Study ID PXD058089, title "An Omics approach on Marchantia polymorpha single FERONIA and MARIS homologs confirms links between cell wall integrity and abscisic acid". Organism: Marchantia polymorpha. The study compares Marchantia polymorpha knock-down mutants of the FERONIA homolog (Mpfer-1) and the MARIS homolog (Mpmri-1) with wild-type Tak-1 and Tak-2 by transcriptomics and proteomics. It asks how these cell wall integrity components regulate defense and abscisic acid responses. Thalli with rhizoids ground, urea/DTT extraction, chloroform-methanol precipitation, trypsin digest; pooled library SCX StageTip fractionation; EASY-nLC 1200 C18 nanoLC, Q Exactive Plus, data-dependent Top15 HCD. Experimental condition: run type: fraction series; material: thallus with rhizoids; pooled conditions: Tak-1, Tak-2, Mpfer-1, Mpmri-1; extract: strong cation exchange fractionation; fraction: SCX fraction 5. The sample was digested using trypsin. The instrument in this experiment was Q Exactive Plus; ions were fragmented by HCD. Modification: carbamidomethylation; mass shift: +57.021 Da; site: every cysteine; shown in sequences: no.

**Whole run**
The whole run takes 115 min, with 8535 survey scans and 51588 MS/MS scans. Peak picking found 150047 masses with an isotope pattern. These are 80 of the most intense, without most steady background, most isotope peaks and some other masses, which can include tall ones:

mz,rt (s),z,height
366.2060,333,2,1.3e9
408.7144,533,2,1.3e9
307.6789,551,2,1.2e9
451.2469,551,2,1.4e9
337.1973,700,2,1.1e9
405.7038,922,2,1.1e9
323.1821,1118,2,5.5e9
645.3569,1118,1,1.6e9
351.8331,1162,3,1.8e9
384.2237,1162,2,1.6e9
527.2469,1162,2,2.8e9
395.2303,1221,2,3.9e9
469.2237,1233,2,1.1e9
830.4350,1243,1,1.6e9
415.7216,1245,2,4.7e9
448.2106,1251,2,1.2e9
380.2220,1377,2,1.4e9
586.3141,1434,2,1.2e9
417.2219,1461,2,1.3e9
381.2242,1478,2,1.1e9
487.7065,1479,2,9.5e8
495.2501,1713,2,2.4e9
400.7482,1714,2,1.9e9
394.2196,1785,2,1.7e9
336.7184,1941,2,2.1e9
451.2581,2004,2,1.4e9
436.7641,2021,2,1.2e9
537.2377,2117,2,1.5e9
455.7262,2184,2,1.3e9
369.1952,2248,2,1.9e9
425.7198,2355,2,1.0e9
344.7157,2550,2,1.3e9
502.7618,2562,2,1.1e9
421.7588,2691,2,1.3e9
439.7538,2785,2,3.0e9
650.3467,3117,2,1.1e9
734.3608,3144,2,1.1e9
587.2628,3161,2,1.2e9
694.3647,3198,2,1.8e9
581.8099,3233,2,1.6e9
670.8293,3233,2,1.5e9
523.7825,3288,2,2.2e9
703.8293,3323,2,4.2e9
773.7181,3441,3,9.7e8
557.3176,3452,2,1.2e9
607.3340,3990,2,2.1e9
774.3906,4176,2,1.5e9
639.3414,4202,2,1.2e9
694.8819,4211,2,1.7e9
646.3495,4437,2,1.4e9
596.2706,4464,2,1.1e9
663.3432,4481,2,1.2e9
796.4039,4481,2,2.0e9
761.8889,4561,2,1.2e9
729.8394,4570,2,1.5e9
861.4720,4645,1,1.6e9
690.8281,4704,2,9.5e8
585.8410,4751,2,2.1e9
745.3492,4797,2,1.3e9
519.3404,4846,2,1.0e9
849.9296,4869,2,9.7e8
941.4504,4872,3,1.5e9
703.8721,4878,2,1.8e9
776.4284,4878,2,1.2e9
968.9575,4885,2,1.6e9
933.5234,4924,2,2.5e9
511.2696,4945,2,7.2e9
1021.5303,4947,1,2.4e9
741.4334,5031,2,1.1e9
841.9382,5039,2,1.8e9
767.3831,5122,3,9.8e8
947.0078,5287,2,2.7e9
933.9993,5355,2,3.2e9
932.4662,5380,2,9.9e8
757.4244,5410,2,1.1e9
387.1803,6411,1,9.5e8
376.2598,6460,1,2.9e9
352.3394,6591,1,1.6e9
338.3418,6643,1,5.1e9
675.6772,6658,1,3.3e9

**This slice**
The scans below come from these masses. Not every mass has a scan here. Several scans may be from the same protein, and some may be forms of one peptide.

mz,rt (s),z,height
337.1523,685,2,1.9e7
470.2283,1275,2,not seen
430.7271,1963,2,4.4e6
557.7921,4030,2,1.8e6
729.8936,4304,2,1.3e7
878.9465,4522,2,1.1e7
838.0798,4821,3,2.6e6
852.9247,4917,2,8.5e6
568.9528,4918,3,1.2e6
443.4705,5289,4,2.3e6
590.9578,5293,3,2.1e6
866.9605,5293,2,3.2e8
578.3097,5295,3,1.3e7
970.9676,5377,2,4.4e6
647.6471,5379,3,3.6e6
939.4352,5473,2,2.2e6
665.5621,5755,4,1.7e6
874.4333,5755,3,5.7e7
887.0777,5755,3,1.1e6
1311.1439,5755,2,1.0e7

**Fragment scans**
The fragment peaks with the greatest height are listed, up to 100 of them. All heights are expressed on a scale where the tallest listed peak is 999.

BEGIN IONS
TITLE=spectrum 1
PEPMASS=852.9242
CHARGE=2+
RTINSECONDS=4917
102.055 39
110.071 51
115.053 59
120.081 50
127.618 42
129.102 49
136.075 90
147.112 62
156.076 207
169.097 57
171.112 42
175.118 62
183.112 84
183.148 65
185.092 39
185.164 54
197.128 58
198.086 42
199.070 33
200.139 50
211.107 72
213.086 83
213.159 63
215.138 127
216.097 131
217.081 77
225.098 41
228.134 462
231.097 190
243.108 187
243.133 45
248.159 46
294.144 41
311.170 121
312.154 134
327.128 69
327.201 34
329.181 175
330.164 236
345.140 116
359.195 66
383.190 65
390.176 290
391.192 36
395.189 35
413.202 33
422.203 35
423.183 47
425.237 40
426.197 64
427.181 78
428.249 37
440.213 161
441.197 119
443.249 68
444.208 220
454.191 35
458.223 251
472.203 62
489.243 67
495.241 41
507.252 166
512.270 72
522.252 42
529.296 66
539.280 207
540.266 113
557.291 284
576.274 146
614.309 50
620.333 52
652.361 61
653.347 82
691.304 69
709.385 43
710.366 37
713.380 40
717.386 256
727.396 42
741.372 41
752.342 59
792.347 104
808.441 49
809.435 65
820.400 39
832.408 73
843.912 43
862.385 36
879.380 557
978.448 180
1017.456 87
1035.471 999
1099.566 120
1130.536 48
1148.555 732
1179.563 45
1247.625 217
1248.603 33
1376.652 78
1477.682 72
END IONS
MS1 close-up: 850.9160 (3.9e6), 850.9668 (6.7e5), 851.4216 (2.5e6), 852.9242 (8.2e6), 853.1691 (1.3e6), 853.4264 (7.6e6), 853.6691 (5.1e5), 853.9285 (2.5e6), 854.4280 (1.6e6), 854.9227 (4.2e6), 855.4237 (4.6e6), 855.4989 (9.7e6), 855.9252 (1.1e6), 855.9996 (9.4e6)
Peaks accounted for:
156.076	y1
243.108	y2
390.176	y3
489.243	y4
576.274	y5
691.304	y6
792.347	y7
879.380	y8
978.448	y9
1035.471	y10
1148.555	y11
1247.625	y12
1376.652	y13
228.134	b2
329.181	b3
458.223	b4
557.291	b5
727.396	b7
225.098	y2-H2O
1017.456	y10-H2O
1130.536	y11-H2O
211.107	b2-NH3
311.170	b3-H2O
312.154	b3-NH3
440.213	b4-H2O
441.197	b4-NH3
539.280	b5-H2O
540.266	b5-NH3
652.361	b6-H2O
653.347	b6-NH3
709.385	b7-H2O
710.366	b7-NH3
809.435	b8-NH3
200.139	a2
529.296	a5
843.912	parent-H2O^2
171.112	int(IG)
185.164	int(VI-CO)
198.086	int(NT-H2O)
199.070	int(TD-H2O)
213.086	int(TE-H2O)
213.159	int(VI)
216.097	int(NT)
217.081	int(TD)
231.097	int(TE)
327.128	int(NTE-H2O)
330.164	int(TEV)
345.140	int(NTE)
443.249	int(TEVI)
444.208	int(NTEV)
102.055	immonium E
110.071	immonium H
120.081	immonium F
Match: LNTEVIGVSTDSVFSH
Assignment confidence: secure

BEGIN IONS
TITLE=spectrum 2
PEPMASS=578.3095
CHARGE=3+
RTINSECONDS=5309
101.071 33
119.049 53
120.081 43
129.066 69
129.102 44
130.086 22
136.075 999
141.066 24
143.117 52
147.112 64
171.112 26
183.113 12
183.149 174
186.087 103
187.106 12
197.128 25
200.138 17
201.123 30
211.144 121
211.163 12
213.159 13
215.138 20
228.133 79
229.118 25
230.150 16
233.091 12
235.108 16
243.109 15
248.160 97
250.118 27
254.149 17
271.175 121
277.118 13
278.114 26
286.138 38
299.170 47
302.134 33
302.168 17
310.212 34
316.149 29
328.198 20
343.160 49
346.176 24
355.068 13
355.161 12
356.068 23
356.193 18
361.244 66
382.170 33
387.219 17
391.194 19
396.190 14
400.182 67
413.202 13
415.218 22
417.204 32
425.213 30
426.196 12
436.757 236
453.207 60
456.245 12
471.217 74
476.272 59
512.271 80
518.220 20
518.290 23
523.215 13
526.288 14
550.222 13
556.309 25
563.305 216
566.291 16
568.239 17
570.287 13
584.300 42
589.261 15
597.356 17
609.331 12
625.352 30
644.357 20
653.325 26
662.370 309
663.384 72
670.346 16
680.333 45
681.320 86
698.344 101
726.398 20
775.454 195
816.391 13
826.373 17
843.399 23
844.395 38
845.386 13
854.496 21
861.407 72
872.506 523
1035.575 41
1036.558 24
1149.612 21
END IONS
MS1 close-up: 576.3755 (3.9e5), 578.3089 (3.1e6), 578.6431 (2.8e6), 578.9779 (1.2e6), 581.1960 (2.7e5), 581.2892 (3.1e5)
Peaks accounted for:
147.112	y1
248.160	y2
361.244	y3
476.272	y4
563.305	y5
662.370	y6
775.454	y7
872.506	y8
436.757	y8^2
1035.575	y9
518.290	y9^2
1149.612	y10
129.066	b2
186.087	b3
299.170	b4
356.193	b5
471.217	b6
584.300	b7
698.344	b8
861.407	b9
129.102	y1-H2O
130.086	y1-NH3
230.150	y2-H2O
644.357	y6-H2O
854.496	y8-H2O
453.207	b6-H2O
566.291	b7-H2O
680.333	b8-H2O
681.320	b8-NH3
843.399	b9-H2O
101.071	a2
271.175	a4
328.198	a5
556.309	a7
670.346	a8
143.117	int(GL-CO)
171.112	int(GL)
183.149	int(PL-CO)
187.106	int(VS)
197.128	int(LT-H2O)
200.138	int(LN-CO)
201.123	int(DL-CO)
211.144	int(PL)
213.159	int(LV)
215.138	int(LT)
228.133	int(LN)
229.118	int(DL)
250.118	int(NY-CO)
278.114	int(NY)
286.138	int(LGD)
302.134	int(VSD)
310.212	int(PLV)
316.149	int(SDL)
343.160	int(DLN)
391.194	int(LNY)
400.182	int(GDLN)
415.218	int(LVSD)
512.271	int(PLVSD)
625.352	int(PLVSDL)
136.075	immonium Y
Match: AGGLGDLNYPLVSDLTK
Assignment confidence: secure

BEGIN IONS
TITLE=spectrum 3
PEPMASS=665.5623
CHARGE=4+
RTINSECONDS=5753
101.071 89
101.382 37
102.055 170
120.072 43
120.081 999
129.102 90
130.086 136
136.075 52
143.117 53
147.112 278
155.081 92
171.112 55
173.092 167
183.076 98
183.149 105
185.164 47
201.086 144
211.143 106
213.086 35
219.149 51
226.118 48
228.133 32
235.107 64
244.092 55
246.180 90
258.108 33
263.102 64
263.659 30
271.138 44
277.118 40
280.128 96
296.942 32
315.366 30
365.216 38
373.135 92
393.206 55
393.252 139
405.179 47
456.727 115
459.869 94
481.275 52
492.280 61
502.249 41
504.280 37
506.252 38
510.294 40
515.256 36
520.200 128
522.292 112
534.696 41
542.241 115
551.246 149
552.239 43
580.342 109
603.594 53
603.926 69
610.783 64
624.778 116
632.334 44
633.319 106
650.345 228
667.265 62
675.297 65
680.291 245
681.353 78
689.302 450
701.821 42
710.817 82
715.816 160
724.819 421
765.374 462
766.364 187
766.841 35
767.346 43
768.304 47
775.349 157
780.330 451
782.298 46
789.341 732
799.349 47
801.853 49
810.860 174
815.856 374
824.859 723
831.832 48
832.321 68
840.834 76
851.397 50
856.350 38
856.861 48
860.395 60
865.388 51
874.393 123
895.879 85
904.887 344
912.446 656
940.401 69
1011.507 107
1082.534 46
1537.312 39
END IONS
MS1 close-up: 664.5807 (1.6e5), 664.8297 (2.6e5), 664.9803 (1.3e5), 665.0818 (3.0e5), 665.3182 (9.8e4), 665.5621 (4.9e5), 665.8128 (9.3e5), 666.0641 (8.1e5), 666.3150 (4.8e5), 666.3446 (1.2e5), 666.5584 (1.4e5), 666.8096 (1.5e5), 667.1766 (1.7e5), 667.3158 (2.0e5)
Peaks accounted for:
147.112	y1
246.180	y2
393.252	y3
522.292	y4
650.345	y5
765.374	y6
912.446	y7
456.727	y7^2
1011.507	y8
506.252	y8^2
1082.534	y9
856.350	y14^2
904.887	y15^2
940.401	y16^2
201.086	b2
510.294	b5
681.353	b7
129.102	y1-H2O
130.086	y1-NH3
504.280	y4-H2O
632.334	y5-H2O
633.319	y5-NH3
895.879	y15-H2O^2
183.076	b2-H2O
280.128	b3-H2O
393.206	b4-H2O
492.280	b5-H2O
102.055	a1
173.092	a2
271.138	int(VGN)
373.135	int(DQE)
481.275	int(PLVGN)
520.200	int(FDQE)
580.342	int(PLVGNV)
101.071	immonium Q
120.081	immonium F
Match: EAPLVGNVAPDFEAEAVFDQEFVK, carrying a calcium ion in place of two protons (+37.947 Da) at an undetermined site
Assignment confidence: probable

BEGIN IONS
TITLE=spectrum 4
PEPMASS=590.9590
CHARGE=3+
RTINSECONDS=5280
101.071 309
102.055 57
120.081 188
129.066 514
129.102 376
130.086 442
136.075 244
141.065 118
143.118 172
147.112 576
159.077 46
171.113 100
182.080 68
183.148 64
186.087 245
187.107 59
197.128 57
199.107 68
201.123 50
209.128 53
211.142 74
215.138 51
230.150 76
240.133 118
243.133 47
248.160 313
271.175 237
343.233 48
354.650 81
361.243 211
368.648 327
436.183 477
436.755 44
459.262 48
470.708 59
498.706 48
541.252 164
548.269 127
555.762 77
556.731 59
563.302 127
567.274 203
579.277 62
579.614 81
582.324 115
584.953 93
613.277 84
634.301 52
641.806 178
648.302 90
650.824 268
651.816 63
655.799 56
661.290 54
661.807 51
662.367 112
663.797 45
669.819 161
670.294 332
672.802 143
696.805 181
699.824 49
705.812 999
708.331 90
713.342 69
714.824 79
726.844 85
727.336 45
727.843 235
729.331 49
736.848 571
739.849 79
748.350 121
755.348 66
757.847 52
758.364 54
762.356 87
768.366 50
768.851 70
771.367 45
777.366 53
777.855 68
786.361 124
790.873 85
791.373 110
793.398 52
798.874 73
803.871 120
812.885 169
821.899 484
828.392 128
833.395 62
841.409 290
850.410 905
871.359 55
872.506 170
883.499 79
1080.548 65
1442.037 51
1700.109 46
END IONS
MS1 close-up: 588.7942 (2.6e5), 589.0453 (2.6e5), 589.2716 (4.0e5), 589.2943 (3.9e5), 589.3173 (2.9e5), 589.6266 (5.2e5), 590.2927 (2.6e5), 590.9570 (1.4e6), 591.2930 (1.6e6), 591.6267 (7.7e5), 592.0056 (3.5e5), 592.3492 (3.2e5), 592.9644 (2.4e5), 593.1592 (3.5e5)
Relative to scan 2, the neutral mass is about 37.95 Da heavier. Shared peaks include that scan's b3, y1, y2, y3, y5, y6, y8 and y8^2.
Peaks accounted for:
147.112	y1
248.160	y2
361.243	y3
563.302	y5
662.367	y6
872.506	y8
436.755	y8^2
708.331	y12^2
736.848	y13^2
793.398	y14^2
821.899	y15^2
548.269	y15^3
850.410	y16^2
567.274	y16^3
129.066	b2
186.087	b3
129.102	y1-H2O
130.086	y1-NH3
230.150	y2-H2O
343.233	y3-H2O
699.824	y12-NH3^2
727.843	y13-H2O^2
841.409	y16-H2O^2
101.071	a2
584.953	parent-H2O^3
143.118	int(GL-CO)
171.113	int(GL)
183.148	int(PL-CO)
187.107	int(VS)
197.128	int(LT-H2O)
211.142	int(PL)
215.138	int(LT)
136.075	immonium Y
Match: AGGLGDLNYPLVSDLTK with a calcium ion in place of two protons (+37.947 Da) (unlocalised)
Assignment confidence: probable

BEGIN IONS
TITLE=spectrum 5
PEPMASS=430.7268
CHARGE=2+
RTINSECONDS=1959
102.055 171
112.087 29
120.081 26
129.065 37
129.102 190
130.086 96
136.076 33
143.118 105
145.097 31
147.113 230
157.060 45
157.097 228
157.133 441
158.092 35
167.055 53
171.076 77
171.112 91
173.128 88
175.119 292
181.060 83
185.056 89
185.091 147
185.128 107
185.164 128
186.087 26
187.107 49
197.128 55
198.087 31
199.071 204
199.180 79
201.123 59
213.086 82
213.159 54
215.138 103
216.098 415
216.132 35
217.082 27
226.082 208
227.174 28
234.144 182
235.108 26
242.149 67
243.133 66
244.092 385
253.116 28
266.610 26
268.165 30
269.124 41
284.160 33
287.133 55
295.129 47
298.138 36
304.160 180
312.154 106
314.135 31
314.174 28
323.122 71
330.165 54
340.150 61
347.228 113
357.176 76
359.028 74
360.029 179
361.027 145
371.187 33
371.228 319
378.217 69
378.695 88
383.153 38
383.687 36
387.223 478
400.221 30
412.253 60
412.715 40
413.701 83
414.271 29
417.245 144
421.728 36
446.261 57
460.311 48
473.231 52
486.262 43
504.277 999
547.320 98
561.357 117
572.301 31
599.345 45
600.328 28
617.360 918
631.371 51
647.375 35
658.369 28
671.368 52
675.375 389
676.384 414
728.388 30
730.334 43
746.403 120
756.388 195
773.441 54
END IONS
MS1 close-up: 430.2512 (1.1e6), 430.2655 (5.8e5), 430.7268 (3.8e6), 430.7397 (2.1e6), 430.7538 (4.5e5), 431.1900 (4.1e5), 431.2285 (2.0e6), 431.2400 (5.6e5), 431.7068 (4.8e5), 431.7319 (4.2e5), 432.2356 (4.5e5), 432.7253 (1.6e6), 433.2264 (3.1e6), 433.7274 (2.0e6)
Peaks accounted for:
175.119	y1
304.160	y2
417.245	y3
504.277	y4
617.360	y5
746.403	y6
244.092	b2
357.176	b3
158.092	y1-NH3
287.133	y2-NH3
400.221	y3-NH3
486.262	y4-H2O
599.345	y5-H2O
600.328	y5-NH3
728.388	y6-H2O
226.082	b2-H2O
340.150	b3-NH3
216.098	a2
312.154	int(ELS-H2O)
330.165	int(ELS)
102.055	immonium E
112.087	immonium R-NH3
Match: NELSIER
Assignment confidence: secure

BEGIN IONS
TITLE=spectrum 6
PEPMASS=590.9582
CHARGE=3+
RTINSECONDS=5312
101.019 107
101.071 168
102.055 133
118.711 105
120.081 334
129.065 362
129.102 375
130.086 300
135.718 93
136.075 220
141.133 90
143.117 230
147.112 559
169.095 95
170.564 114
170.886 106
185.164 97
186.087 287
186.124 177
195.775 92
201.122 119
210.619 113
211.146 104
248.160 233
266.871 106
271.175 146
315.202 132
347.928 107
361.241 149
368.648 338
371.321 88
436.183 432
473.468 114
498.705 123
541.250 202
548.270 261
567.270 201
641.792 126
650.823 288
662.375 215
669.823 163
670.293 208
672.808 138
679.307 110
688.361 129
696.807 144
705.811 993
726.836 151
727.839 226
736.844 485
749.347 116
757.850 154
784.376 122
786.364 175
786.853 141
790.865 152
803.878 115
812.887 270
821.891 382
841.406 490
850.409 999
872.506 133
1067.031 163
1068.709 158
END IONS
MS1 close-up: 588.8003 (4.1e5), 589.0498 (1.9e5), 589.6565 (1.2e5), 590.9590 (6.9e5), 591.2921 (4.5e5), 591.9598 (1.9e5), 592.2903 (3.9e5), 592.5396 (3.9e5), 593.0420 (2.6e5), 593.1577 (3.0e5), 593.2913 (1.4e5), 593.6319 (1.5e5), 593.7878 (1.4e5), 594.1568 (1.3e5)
Same precursor as scan 4. Shared peaks include that scan's y2, y3, y6, y8, y13^2, y15^2, y15^3 and y16^2.
Peaks accounted for:
147.112	y1
248.160	y2
361.241	y3
662.375	y6
872.506	y8
736.844	y13^2
821.891	y15^2
548.270	y15^3
850.409	y16^2
129.065	b2
186.087	b3
129.102	y1-H2O
130.086	y1-NH3
727.839	y13-H2O^2
784.376	y14-H2O^2
812.887	y15-H2O^2
841.406	y16-H2O^2
101.071	a2
136.075	immonium Y
Match: AGGLGDLNYPLVSDLTK + a calcium ion in place of two protons (+37.947 Da) (site open)
Assignment confidence: probable

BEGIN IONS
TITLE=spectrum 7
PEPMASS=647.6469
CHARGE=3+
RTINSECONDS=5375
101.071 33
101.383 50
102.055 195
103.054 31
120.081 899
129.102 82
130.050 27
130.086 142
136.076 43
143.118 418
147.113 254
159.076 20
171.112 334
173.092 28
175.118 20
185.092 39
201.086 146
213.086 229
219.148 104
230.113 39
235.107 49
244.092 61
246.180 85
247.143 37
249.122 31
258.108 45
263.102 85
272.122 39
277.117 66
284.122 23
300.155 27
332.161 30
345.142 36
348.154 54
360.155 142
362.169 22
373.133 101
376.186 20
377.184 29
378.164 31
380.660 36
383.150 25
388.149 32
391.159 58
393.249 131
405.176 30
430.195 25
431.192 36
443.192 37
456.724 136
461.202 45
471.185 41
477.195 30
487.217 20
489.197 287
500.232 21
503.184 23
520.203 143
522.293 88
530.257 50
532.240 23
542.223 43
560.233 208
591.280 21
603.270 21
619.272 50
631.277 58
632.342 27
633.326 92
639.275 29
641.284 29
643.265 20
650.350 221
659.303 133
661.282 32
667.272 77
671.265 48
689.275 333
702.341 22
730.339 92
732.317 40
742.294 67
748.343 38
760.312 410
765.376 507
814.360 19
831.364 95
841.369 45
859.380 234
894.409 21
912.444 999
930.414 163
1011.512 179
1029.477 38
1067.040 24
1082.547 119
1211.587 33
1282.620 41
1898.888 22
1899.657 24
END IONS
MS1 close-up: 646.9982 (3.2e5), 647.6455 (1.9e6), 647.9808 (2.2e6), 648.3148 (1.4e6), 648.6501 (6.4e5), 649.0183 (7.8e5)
Compared with scan 3, the neutral mass is about 718.30 Da lighter. Shared peaks include that scan's y3, y4, y5, y6, y7, y7^2, y8 and y9.
Peaks accounted for:
147.113	y1
246.180	y2
393.249	y3
522.293	y4
650.350	y5
765.376	y6
912.444	y7
456.724	y7^2
1011.512	y8
1082.547	y9
1211.587	y10
1282.620	y11
171.112	b2
530.257	b5
659.303	b6
730.339	b7
859.380	b8
930.414	b9
1029.477	b10
129.102	y1-H2O
130.086	y1-NH3
632.342	y5-H2O
633.326	y5-NH3
748.343	y6-NH3
841.369	b8-H2O
143.118	a2
702.341	a7
173.092	int(EA-CO)
185.092	int(PD-CO)
201.086	int(EA)
213.086	int(PD)
219.148	int(VF-CO)
230.113	int(QE-CO)
235.107	int(DF-CO)
244.092	int(DQ)
247.143	int(VF)
249.122	int(FE-CO)
258.108	int(QE)
263.102	int(DF)
272.122	int(AEA)
277.117	int(FE)
284.122	int(APD)
300.155	int(EAV)
348.154	int(FEA)
360.155	int(PDF)
362.169	int(VFD)
373.133	int(DQE)
376.186	int(EFV)
391.159	int(FDQ)
405.176	int(QEF)
431.192	int(APDF)
477.195	int(FEAE)
489.197	int(PDFE)
520.203	int(FDQE)
560.233	int(PDFEA)
689.275	int(PDFEAE)
101.071	immonium Q
102.055	immonium E
120.081	immonium F
Match: VAPDFEAEAVFDQEFVK
Assignment confidence: secure

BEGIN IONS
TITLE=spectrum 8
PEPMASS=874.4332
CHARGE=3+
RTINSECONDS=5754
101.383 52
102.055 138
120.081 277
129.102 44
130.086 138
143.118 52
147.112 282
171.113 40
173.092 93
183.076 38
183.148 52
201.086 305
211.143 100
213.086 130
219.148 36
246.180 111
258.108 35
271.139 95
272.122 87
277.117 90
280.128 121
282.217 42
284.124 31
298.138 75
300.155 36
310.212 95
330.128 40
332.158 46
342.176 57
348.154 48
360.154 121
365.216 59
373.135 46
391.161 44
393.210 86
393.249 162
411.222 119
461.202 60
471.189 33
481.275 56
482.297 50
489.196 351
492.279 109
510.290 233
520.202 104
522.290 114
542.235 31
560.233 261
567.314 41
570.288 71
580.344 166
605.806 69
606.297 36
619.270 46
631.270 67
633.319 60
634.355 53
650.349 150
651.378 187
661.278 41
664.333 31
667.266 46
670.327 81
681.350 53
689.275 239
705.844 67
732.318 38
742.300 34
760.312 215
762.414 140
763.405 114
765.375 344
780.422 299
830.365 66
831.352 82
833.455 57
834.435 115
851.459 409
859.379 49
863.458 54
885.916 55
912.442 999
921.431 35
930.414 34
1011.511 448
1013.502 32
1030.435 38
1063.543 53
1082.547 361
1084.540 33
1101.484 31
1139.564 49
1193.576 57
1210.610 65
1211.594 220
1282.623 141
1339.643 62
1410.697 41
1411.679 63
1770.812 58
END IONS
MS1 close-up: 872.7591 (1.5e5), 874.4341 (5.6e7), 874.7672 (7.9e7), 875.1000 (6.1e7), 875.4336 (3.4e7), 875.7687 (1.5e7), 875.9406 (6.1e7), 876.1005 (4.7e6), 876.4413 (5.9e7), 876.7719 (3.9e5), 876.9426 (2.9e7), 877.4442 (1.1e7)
Against scan 3, the neutral mass is about 37.94 Da lighter. Shared peaks include that scan's y2, y3, y4, y5, y6, y7, y8 and y9. Moved by the same mass, divided by the ion's charge: that scan's y15^2 to 885.916, y16^2 to 921.431.
Peaks accounted for:
147.112	y1
246.180	y2
393.249	y3
522.290	y4
650.349	y5
765.375	y6
912.442	y7
1011.511	y8
1082.547	y9
1211.594	y10
606.297	y10^2
1282.623	y11
1411.679	y12
1770.812	y15
885.916	y15^2
921.431	y16^2
201.086	b2
298.138	b3
411.222	b4
510.290	b5
567.314	b6
681.350	b7
780.422	b8
851.459	b9
1063.543	b11
1210.610	b12
1339.643	b13
1410.697	b14
129.102	y1-H2O
130.086	y1-NH3
633.319	y5-NH3
183.076	b2-H2O
280.128	b3-H2O
393.210	b4-H2O
492.279	b5-H2O
664.333	b7-NH3
762.414	b8-H2O
833.455	b9-H2O
834.435	b9-NH3
1193.576	b12-NH3
102.055	a1
173.092	a2
482.297	a5
143.118	int(VA-CO)
171.113	int(VA)
183.148	int(PL-CO)
211.143	int(PL)
213.086	int(PD)
258.108	int(QE)
271.139	int(VGN)
272.122	int(AEA)
277.117	int(FE)
284.124	int(APD)
300.155	int(EAV)
310.212	int(PLV)
330.128	int(EAE)
342.176	int(GNVA)
348.154	int(FEA)
360.154	int(PDF)
373.135	int(DQE)
391.161	int(FDQ)
481.275	int(PLVGN)
489.196	int(PDFE)
520.202	int(FDQE)
560.233	int(PDFEA)
580.344	int(PLVGNV)
689.275	int(PDFEAE)
120.081	immonium F
Match: EAPLVGNVAPDFEAEAVFDQEFVK
Assignment confidence: secure

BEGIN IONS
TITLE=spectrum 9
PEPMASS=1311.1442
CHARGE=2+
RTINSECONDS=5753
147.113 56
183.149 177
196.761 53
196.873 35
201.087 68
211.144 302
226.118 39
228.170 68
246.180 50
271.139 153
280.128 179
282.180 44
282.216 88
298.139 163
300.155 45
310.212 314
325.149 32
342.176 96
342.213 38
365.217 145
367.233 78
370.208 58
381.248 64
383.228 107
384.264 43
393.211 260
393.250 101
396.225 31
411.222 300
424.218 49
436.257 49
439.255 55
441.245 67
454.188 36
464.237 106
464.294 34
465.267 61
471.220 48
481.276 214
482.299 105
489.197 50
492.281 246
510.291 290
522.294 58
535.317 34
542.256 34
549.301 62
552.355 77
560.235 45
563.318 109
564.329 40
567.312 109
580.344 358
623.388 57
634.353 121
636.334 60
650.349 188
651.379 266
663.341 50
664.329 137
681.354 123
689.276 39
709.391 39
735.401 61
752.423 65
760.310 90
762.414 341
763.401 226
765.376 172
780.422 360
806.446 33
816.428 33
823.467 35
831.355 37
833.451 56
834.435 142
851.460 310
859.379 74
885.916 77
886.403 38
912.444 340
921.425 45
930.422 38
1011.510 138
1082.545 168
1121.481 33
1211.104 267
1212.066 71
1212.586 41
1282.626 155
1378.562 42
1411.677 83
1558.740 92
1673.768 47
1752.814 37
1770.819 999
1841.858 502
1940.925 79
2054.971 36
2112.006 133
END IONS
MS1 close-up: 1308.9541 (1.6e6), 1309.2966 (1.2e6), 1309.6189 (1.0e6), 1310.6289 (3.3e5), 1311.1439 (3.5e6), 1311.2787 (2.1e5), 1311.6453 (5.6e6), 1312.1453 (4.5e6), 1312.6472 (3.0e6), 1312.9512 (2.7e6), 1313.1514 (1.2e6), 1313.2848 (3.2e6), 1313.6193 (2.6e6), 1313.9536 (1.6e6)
The same neutral mass as scan 8, in a different charge state and at about the same time. The peaks in common include scan 8's y7, y8, y9, y11, y12, y15, y15^2 and y16^2.
Peaks accounted for:
147.113	y1
246.180	y2
393.250	y3
522.294	y4
650.349	y5
765.376	y6
912.444	y7
1011.510	y8
1082.545	y9
1282.626	y11
1411.677	y12
1558.740	y13
1673.768	y14
1770.819	y15
885.916	y15^2
1841.858	y16
921.425	y16^2
1940.925	y17
2054.971	y18
2112.006	y19
1211.104	y22^2
201.087	b2
298.139	b3
411.222	b4
510.291	b5
567.312	b6
681.354	b7
780.422	b8
851.460	b9
228.170	y2-H2O
1752.814	y15-H2O
280.128	b3-H2O
393.211	b4-H2O
492.281	b5-H2O
549.301	b6-H2O
663.341	b7-H2O
664.329	b7-NH3
762.414	b8-H2O
763.401	b8-NH3
833.451	b9-H2O
834.435	b9-NH3
383.228	a4
482.299	a5
752.423	a8
823.467	a9
183.149	int(PL-CO)
211.144	int(PL)
271.139	int(VGN)
282.180	int(APL)
300.155	int(EAV)
310.212	int(PLV)
342.176	int(GNVA)
367.233	int(PLVG)
370.208	int(VGNV)
381.248	int(APLV)
481.276	int(PLVGN)
489.197	int(PDFE)
560.235	int(PDFEA)
580.344	int(PLVGNV)
689.276	int(PDFEAE)
Match: EAPLVGNVAPDFEAEAVFDQEFVK
Assignment confidence: secure

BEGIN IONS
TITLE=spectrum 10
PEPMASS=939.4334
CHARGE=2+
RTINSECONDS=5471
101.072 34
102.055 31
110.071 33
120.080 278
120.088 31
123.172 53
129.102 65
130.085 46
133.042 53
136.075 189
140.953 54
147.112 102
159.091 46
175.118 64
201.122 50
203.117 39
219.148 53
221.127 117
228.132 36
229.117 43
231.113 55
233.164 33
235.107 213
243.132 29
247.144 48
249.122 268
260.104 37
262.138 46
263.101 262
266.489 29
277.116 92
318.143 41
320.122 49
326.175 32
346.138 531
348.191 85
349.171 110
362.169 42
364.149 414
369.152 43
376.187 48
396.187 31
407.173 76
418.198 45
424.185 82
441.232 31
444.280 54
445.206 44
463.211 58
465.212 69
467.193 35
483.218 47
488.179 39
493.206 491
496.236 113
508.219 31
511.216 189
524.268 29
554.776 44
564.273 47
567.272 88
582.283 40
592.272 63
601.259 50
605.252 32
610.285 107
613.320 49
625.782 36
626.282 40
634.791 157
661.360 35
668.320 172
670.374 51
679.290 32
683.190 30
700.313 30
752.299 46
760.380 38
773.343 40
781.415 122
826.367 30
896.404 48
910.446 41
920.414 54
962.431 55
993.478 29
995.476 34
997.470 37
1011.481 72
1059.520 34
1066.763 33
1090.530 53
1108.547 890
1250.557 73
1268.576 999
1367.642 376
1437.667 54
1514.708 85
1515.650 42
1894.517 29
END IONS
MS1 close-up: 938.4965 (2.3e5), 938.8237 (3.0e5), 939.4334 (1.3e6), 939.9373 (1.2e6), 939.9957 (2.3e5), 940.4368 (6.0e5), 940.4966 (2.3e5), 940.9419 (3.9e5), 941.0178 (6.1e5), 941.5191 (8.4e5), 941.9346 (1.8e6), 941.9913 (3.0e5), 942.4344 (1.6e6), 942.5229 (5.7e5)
Peaks accounted for:
147.112	y1
262.138	y2
349.171	y3
496.236	y4
567.272	y5
668.320	y6
910.446	y8
1108.547	y10
554.776	y10^2
1268.576	y11
634.791	y11^2
1367.642	y12
1514.708	y13
263.101	b2
364.149	b3
511.216	b4
610.285	b5
129.102	y1-H2O
130.085	y1-NH3
993.478	y9-H2O
1090.530	y10-H2O
1250.557	y11-H2O
625.782	y11-H2O^2
626.282	y11-NH3^2
346.138	b3-H2O
493.206	b4-H2O
592.272	b5-H2O
752.299	b6-H2O
235.107	a2
483.218	a4
219.148	int(FV-CO)
221.127	int(FT-CO)
231.113	int(FT-H2O)
243.132	int(EI)
247.144	int(FV)
249.122	int(FT)
260.104	int(VC)
348.191	int(TFV)
396.187	int(FTF)
407.173	int(FVC)
441.232	int(PTEI)
488.179	int(CPTE)
508.219	int(TFVC)
613.320	int(PTEITA)
102.055	immonium E
120.080	immonium F
133.042	immonium C(cam)
Match: DFTFVCPTEITAFSDK
Assignment confidence: secure

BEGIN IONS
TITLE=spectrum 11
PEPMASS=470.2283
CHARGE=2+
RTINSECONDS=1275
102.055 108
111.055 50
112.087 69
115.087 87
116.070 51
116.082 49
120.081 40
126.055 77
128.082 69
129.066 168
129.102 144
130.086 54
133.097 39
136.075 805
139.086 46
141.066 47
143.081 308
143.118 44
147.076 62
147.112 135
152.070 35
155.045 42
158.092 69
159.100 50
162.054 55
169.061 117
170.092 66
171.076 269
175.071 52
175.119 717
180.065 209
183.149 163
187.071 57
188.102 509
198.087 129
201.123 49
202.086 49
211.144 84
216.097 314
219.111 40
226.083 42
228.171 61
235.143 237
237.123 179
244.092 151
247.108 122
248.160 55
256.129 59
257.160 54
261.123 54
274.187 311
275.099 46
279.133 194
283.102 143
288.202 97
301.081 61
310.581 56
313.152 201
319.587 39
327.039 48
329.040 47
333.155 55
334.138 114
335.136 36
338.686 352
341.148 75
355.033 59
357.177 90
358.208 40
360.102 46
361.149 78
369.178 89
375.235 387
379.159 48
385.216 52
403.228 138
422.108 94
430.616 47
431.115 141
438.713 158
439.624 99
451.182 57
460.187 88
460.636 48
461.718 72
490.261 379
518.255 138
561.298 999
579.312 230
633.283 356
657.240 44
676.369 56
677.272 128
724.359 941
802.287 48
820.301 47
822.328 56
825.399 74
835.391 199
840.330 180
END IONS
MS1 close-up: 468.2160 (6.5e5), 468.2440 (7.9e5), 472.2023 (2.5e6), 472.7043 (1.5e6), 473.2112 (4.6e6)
Peaks accounted for:
175.119	y1
274.187	y2
375.235	y3
490.261	y4
561.298	y5
724.359	y6
216.097	b2
379.159	b3
158.092	y1-NH3
257.160	y2-NH3
358.208	y3-NH3
237.123	y4-NH3^2
198.087	b2-H2O
361.149	b3-H2O
188.102	a2
461.718	parent-NH3^2
187.071	int(AD)
201.123	int(TV)
451.182	int(TYAD)
112.087	immonium R-NH3
136.075	immonium Y
Match: NTYADTVR
Assignment confidence: secure

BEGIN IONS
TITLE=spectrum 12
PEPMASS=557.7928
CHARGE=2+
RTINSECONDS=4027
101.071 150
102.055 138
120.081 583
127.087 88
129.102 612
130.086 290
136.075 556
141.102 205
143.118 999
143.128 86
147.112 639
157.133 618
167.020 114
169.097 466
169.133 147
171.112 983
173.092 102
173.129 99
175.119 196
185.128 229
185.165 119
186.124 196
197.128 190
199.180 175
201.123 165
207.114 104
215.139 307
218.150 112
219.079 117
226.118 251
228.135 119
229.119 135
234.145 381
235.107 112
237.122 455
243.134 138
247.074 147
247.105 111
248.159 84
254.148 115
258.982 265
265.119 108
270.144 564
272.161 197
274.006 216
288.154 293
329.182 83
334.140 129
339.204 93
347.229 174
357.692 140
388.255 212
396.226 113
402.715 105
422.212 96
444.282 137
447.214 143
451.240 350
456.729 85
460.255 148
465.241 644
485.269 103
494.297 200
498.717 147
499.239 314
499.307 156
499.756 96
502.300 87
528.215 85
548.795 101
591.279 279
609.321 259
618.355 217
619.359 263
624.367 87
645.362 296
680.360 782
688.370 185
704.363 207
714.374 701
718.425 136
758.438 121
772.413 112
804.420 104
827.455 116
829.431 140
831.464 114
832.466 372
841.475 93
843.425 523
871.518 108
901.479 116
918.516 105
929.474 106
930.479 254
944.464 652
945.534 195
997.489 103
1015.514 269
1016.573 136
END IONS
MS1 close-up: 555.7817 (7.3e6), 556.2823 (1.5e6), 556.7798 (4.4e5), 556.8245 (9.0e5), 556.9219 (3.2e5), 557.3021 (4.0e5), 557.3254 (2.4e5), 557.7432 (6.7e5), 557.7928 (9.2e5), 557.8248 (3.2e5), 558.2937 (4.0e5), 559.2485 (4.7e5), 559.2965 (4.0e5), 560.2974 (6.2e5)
Peaks accounted for:
147.112	y1
234.145	y2
347.229	y3
494.297	y4
609.321	y5
680.360	y6
843.425	y7
422.212	y7^2
944.464	y8
1015.514	y9
171.112	b2
272.161	b3
129.102	y1-H2O
130.086	y1-NH3
997.489	y9-H2O
254.148	b3-H2O
143.118	a2
334.140	int(ADF)
120.081	immonium F
136.075	immonium Y
Match: VATYADFISK
Assignment confidence: secure

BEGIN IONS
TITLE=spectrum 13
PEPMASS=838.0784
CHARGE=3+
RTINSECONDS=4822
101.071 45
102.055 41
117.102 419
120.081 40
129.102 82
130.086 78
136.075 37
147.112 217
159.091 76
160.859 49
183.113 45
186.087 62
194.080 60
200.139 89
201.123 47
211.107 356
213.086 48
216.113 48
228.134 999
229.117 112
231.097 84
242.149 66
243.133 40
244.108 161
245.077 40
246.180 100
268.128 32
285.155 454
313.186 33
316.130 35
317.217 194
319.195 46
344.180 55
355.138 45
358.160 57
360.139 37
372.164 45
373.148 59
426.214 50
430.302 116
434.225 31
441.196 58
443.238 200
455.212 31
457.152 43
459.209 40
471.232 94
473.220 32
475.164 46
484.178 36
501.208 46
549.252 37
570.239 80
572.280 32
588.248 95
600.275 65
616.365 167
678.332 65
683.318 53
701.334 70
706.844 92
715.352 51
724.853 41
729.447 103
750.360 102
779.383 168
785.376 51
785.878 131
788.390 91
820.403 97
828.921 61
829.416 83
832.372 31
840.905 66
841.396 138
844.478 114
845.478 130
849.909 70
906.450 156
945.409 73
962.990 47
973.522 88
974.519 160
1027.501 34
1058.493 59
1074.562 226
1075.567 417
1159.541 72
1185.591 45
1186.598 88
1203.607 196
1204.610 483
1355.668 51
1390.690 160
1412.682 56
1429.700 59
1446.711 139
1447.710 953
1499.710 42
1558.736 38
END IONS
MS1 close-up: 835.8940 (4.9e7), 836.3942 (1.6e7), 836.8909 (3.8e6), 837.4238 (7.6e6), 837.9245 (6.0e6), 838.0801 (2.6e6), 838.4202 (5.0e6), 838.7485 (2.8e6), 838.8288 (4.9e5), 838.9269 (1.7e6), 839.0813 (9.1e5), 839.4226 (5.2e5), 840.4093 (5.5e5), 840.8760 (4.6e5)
Peaks accounted for:
147.112	y1
319.195	y3
434.225	y4
549.252	y5
785.376	y7
945.409	y8
1058.493	y9
1159.541	y10
1355.668	y12
678.332	y12^2
1412.682	y13
706.844	y13^2
1499.710	y14
750.360	y14^2
785.878	y15^2
849.909	y16^2
906.450	y17^2
962.990	y18^2
229.117	b2
358.160	b3
459.209	b4
588.248	b5
701.334	b6
129.102	y1-H2O
130.086	y1-NH3
840.905	y16-H2O^2
841.396	y16-NH3^2
211.107	b2-H2O
441.196	b4-H2O
570.239	b5-H2O
683.318	b6-H2O
201.123	a2
313.186	int(IQA)
344.180	int(TEI)
360.139	int(ETE)
473.220	int(ETEI)
475.164	int(DETE)
101.071	immonium Q
102.055	immonium E
Match: LDETEIIQASGPVTLCHVDDATK
Assignment confidence: secure
Further peaks fit a co-eluting peptide: VQGWETEDLGEIAVK, 2+, precursor 837.42. Ions: b2 228.134, y2 246.180, b3 285.155, y3 317.217, y4 430.302, b4 471.232, b5 600.275, y6 616.365, y7 729.447, y8 844.478, y9 973.522, y10 1074.562, y11 1203.607, y13 1446.711

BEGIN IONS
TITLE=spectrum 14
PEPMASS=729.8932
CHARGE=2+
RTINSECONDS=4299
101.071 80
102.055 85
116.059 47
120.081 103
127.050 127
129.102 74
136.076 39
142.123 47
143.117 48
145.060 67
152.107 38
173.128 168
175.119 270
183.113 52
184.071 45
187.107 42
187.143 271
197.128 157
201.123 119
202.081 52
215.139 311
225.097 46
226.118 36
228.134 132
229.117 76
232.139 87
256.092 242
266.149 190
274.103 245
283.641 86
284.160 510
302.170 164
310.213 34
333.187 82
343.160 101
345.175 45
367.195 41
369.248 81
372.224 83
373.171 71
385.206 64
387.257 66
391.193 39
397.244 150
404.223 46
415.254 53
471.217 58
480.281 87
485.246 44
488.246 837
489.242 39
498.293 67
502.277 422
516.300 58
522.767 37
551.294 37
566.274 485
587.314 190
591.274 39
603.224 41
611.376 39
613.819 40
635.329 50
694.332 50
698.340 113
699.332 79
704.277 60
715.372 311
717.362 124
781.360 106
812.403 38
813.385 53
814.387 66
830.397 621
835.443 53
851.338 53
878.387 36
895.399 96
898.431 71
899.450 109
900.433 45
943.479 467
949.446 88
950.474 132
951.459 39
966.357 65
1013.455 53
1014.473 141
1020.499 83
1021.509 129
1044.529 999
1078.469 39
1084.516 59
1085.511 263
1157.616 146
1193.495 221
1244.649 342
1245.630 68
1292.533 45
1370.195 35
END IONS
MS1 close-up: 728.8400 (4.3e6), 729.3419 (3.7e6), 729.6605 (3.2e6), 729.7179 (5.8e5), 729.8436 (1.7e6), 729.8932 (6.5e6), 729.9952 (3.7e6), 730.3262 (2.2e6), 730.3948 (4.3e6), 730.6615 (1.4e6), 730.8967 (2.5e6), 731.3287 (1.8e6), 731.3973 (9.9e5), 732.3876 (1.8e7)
Peaks accounted for:
175.119	y1
391.193	y3
488.246	y4
587.314	y5
715.372	y6
830.397	y7
943.479	y8
1044.529	y9
522.767	y9^2
1157.616	y10
1244.649	y11
215.139	b2
302.170	b3
415.254	b4
516.300	b5
471.217	y4-NH3
698.340	y6-NH3
613.819	y11-H2O^2
197.128	b2-H2O
284.160	b3-H2O
397.244	b4-H2O
498.293	b5-H2O
611.376	b6-H2O
187.143	a2
387.257	a4
173.128	int(SI-CO)
183.113	int(SI-H2O)
201.123	int(SI)
228.134	int(QV)
229.117	int(LD)
343.160	int(DQV)
101.071	immonium Q
Match: LTSITLDQVPTDR
Assignment confidence: secure
Further peaks fit a co-eluting peptide: GSEVADSIM(ox)FATGR, 2+, precursor 728.84. Ions: b2 145.060, y2 232.139, b3 274.103, y3 333.187, b4 373.171, y4 404.223, y5 551.294

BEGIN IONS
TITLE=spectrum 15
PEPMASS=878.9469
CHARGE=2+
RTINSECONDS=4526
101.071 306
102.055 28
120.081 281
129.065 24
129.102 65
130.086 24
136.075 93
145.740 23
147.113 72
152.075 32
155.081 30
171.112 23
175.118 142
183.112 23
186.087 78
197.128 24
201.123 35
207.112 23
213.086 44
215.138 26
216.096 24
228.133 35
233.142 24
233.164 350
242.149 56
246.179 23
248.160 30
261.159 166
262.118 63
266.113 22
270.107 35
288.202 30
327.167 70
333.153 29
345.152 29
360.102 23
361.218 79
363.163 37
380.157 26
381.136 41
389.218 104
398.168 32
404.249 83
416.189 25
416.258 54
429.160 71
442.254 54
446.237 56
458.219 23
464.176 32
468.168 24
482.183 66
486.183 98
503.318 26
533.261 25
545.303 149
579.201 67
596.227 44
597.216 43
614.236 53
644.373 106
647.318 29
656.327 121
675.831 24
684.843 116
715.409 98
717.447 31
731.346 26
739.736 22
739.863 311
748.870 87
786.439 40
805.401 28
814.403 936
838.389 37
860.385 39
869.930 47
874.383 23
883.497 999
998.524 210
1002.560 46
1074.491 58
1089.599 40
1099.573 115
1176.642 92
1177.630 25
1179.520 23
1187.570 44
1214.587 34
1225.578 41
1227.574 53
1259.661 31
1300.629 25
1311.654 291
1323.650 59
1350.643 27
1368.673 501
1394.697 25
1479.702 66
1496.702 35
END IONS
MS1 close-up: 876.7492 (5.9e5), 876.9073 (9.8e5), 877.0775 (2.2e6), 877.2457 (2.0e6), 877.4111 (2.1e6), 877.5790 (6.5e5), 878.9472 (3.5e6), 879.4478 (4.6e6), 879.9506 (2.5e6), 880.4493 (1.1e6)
Peaks accounted for:
175.118	y1
288.202	y2
416.258	y3
545.303	y4
644.373	y5
715.409	y6
786.439	y7
883.497	y8
442.254	y8^2
998.524	y9
1099.573	y10
1214.587	y11
1311.654	y12
656.327	y12^2
1368.673	y13
684.843	y13^2
748.870	y14^2
805.401	y15^2
261.159	b2
389.218	b3
446.237	b4
874.383	b8
647.318	y12-H2O^2
1350.643	y13-H2O
675.831	y13-H2O^2
1479.702	y14-NH3
739.863	y14-H2O^2
233.164	a2
361.218	a3
869.930	parent-H2O^2
155.081	int(GP)
171.112	int(AV)
186.087	int(QG)
213.086	int(PD)
242.149	int(LQ)
270.107	int(GPD)
398.168	int(QGPD)
429.160	int(PDTD)
101.071	immonium Q
102.055	immonium E
120.081	immonium F
Match: FLQGPDTDPAAVEQIR
Assignment confidence: secure
Further peaks fit a co-eluting peptide: FNTAM(ox)SSGDITLVGTVK, 2+, precursor 878.94. Ions: y1 147.113, y2 246.179, b2 262.118, b3 363.163, y4 404.249, y5 503.318, y7 717.447, y12 1176.642

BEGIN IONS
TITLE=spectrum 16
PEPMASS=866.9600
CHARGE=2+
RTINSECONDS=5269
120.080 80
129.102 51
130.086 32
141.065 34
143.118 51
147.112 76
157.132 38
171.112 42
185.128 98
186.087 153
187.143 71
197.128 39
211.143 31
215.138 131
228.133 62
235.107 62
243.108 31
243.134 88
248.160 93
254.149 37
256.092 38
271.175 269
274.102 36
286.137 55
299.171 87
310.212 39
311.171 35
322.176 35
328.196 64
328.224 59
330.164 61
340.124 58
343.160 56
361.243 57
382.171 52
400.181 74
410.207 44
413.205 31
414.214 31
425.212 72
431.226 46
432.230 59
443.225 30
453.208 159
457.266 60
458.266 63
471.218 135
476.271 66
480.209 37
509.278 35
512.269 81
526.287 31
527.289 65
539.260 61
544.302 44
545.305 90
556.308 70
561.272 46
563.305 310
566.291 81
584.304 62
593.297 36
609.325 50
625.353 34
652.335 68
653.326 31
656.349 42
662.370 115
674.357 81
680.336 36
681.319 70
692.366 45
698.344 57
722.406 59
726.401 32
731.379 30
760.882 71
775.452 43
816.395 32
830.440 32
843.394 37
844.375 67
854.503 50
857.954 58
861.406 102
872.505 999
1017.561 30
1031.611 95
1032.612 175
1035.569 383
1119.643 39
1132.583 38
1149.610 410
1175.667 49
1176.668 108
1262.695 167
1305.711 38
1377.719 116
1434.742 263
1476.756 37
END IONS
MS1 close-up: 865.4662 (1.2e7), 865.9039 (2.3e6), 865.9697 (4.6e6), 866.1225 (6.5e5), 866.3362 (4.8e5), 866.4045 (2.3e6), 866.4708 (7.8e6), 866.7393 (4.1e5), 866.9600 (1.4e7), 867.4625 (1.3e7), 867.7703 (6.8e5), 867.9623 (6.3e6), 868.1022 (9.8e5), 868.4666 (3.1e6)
Same neutral mass as scan 2, in a different charge state. Recurring here: scan 2's y3, y4, y5, y6, y7, y8, y9 and y10.
Peaks accounted for:
147.112	y1
248.160	y2
361.243	y3
476.271	y4
563.305	y5
662.370	y6
775.452	y7
872.505	y8
1035.569	y9
1149.610	y10
1262.695	y11
1377.719	y12
1434.742	y13
186.087	b3
299.171	b4
471.218	b6
584.304	b7
698.344	b8
861.406	b9
129.102	y1-H2O
130.086	y1-NH3
854.503	y8-H2O
1017.561	y9-H2O
509.278	y9-H2O^2
1132.583	y10-NH3
453.208	b6-H2O
566.291	b7-H2O
680.336	b8-H2O
681.319	b8-NH3
843.394	b9-H2O
844.375	b9-NH3
271.175	a4
443.225	a6
556.308	a7
857.954	parent-H2O^2
143.118	int(GL-CO)
171.112	int(GL)
187.143	int(LT-CO)
197.128	int(LT-H2O)
211.143	int(PL)
215.138	int(LT)
228.133	int(LN)
286.137	int(LGD)
310.212	int(PLV)
330.164	int(DLT)
343.160	int(DLN)
400.181	int(GDLN)
512.269	int(PLVSD)
625.353	int(PLVSDL)
Match: AGGLGDLNYPLVSDLTK
Assignment confidence: secure

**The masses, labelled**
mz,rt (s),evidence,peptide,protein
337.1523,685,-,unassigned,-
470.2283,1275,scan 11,NTYADTVR,LOV domain-containing protein (A0A176WHC9)
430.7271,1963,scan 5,NELSIER,ATP synthase mitochondrial F1 complex assembly factor 2 (A0AAF6B1B4)
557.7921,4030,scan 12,VATYADFISK,"1,4-alpha-glucan branching enzyme (A0AAF6B356)"
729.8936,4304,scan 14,LTSITLDQVPTDR,ATP synthase mitochondrial F1 complex assembly factor 2 (A0AAF6B1B4)
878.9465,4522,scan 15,FLQGPDTDPAAVEQIR,LOV domain-containing protein (A0A176WHC9)
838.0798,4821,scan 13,LDETEIIQASGPVTLCHVDDATK,"1,4-alpha-glucan branching enzyme (A0AAF6B356)"
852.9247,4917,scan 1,LNTEVIGVSTDSVFSH,thioredoxin-dependent peroxiredoxin (A0A176WJS1)
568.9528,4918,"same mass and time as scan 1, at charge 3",LNTEVIGVSTDSVFSH,thioredoxin-dependent peroxiredoxin (A0A176WJS1)
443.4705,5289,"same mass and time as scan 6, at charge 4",AGGLGDLNYPLVSDLTK + a calcium ion in place of two protons (+37.947 Da) (site open),thioredoxin-dependent peroxiredoxin (A0A176WJS1)
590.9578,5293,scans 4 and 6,"AGGLGDLNYPLVSDLTK and a calcium ion in place of two protons (+37.947 Da), position not fixed by the fragments",thioredoxin-dependent peroxiredoxin (A0A176WJS1)
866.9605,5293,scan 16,AGGLGDLNYPLVSDLTK,thioredoxin-dependent peroxiredoxin (A0A176WJS1)
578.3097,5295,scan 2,AGGLGDLNYPLVSDLTK,thioredoxin-dependent peroxiredoxin (A0A176WJS1)
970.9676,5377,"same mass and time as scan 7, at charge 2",VAPDFEAEAVFDQEFVK,thioredoxin-dependent peroxiredoxin (A0A176WJS1)
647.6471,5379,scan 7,VAPDFEAEAVFDQEFVK,thioredoxin-dependent peroxiredoxin (A0A176WJS1)
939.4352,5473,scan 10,DFTFVCPTEITAFSDK,thioredoxin-dependent peroxiredoxin (A0A176WJS1)
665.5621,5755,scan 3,"EAPLVGNVAPDFEAEAVFDQEFVK plus a calcium ion in place of two protons (+37.947 Da), site not determined",thioredoxin-dependent peroxiredoxin (A0A176WJS1)
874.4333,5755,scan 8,EAPLVGNVAPDFEAEAVFDQEFVK,thioredoxin-dependent peroxiredoxin (A0A176WJS1)
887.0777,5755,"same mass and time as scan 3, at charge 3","EAPLVGNVAPDFEAEAVFDQEFVK plus a calcium ion in place of two protons (+37.947 Da), site not determined",thioredoxin-dependent peroxiredoxin (A0A176WJS1)
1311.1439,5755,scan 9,EAPLVGNVAPDFEAEAVFDQEFVK,thioredoxin-dependent peroxiredoxin (A0A176WJS1)

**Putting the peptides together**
- Scans 1, 2, 3, 4, 6, 7, 8, 9, 10 and 16: 5 peptides of thioredoxin-dependent peroxiredoxin (AXG93_3822s1160, A0A176WJS1). These scans cover residues 80-103, 123-138, 145-160 and 170-186 of its 275 residues.
- Scans 5 and 14: 2 peptides of ATP synthase mitochondrial F1 complex assembly factor 2 (Mp_3g16040, A0AAF6B1B4). These scans cover residues 118-130 and 232-238 of its 284 residues.
- Scans 11 and 15: 2 peptides of LOV domain-containing protein (AXG93_3242s1110, A0A176WHC9). These scans cover residues 23-30 and 315-330 of its 425 residues.
- Scans 12 and 13: 2 peptides of 1,4-alpha-glucan branching enzyme (Mp_3g21170, A0AAF6B356). These scans cover residues 528-537 and 903-925 of its 1016 residues.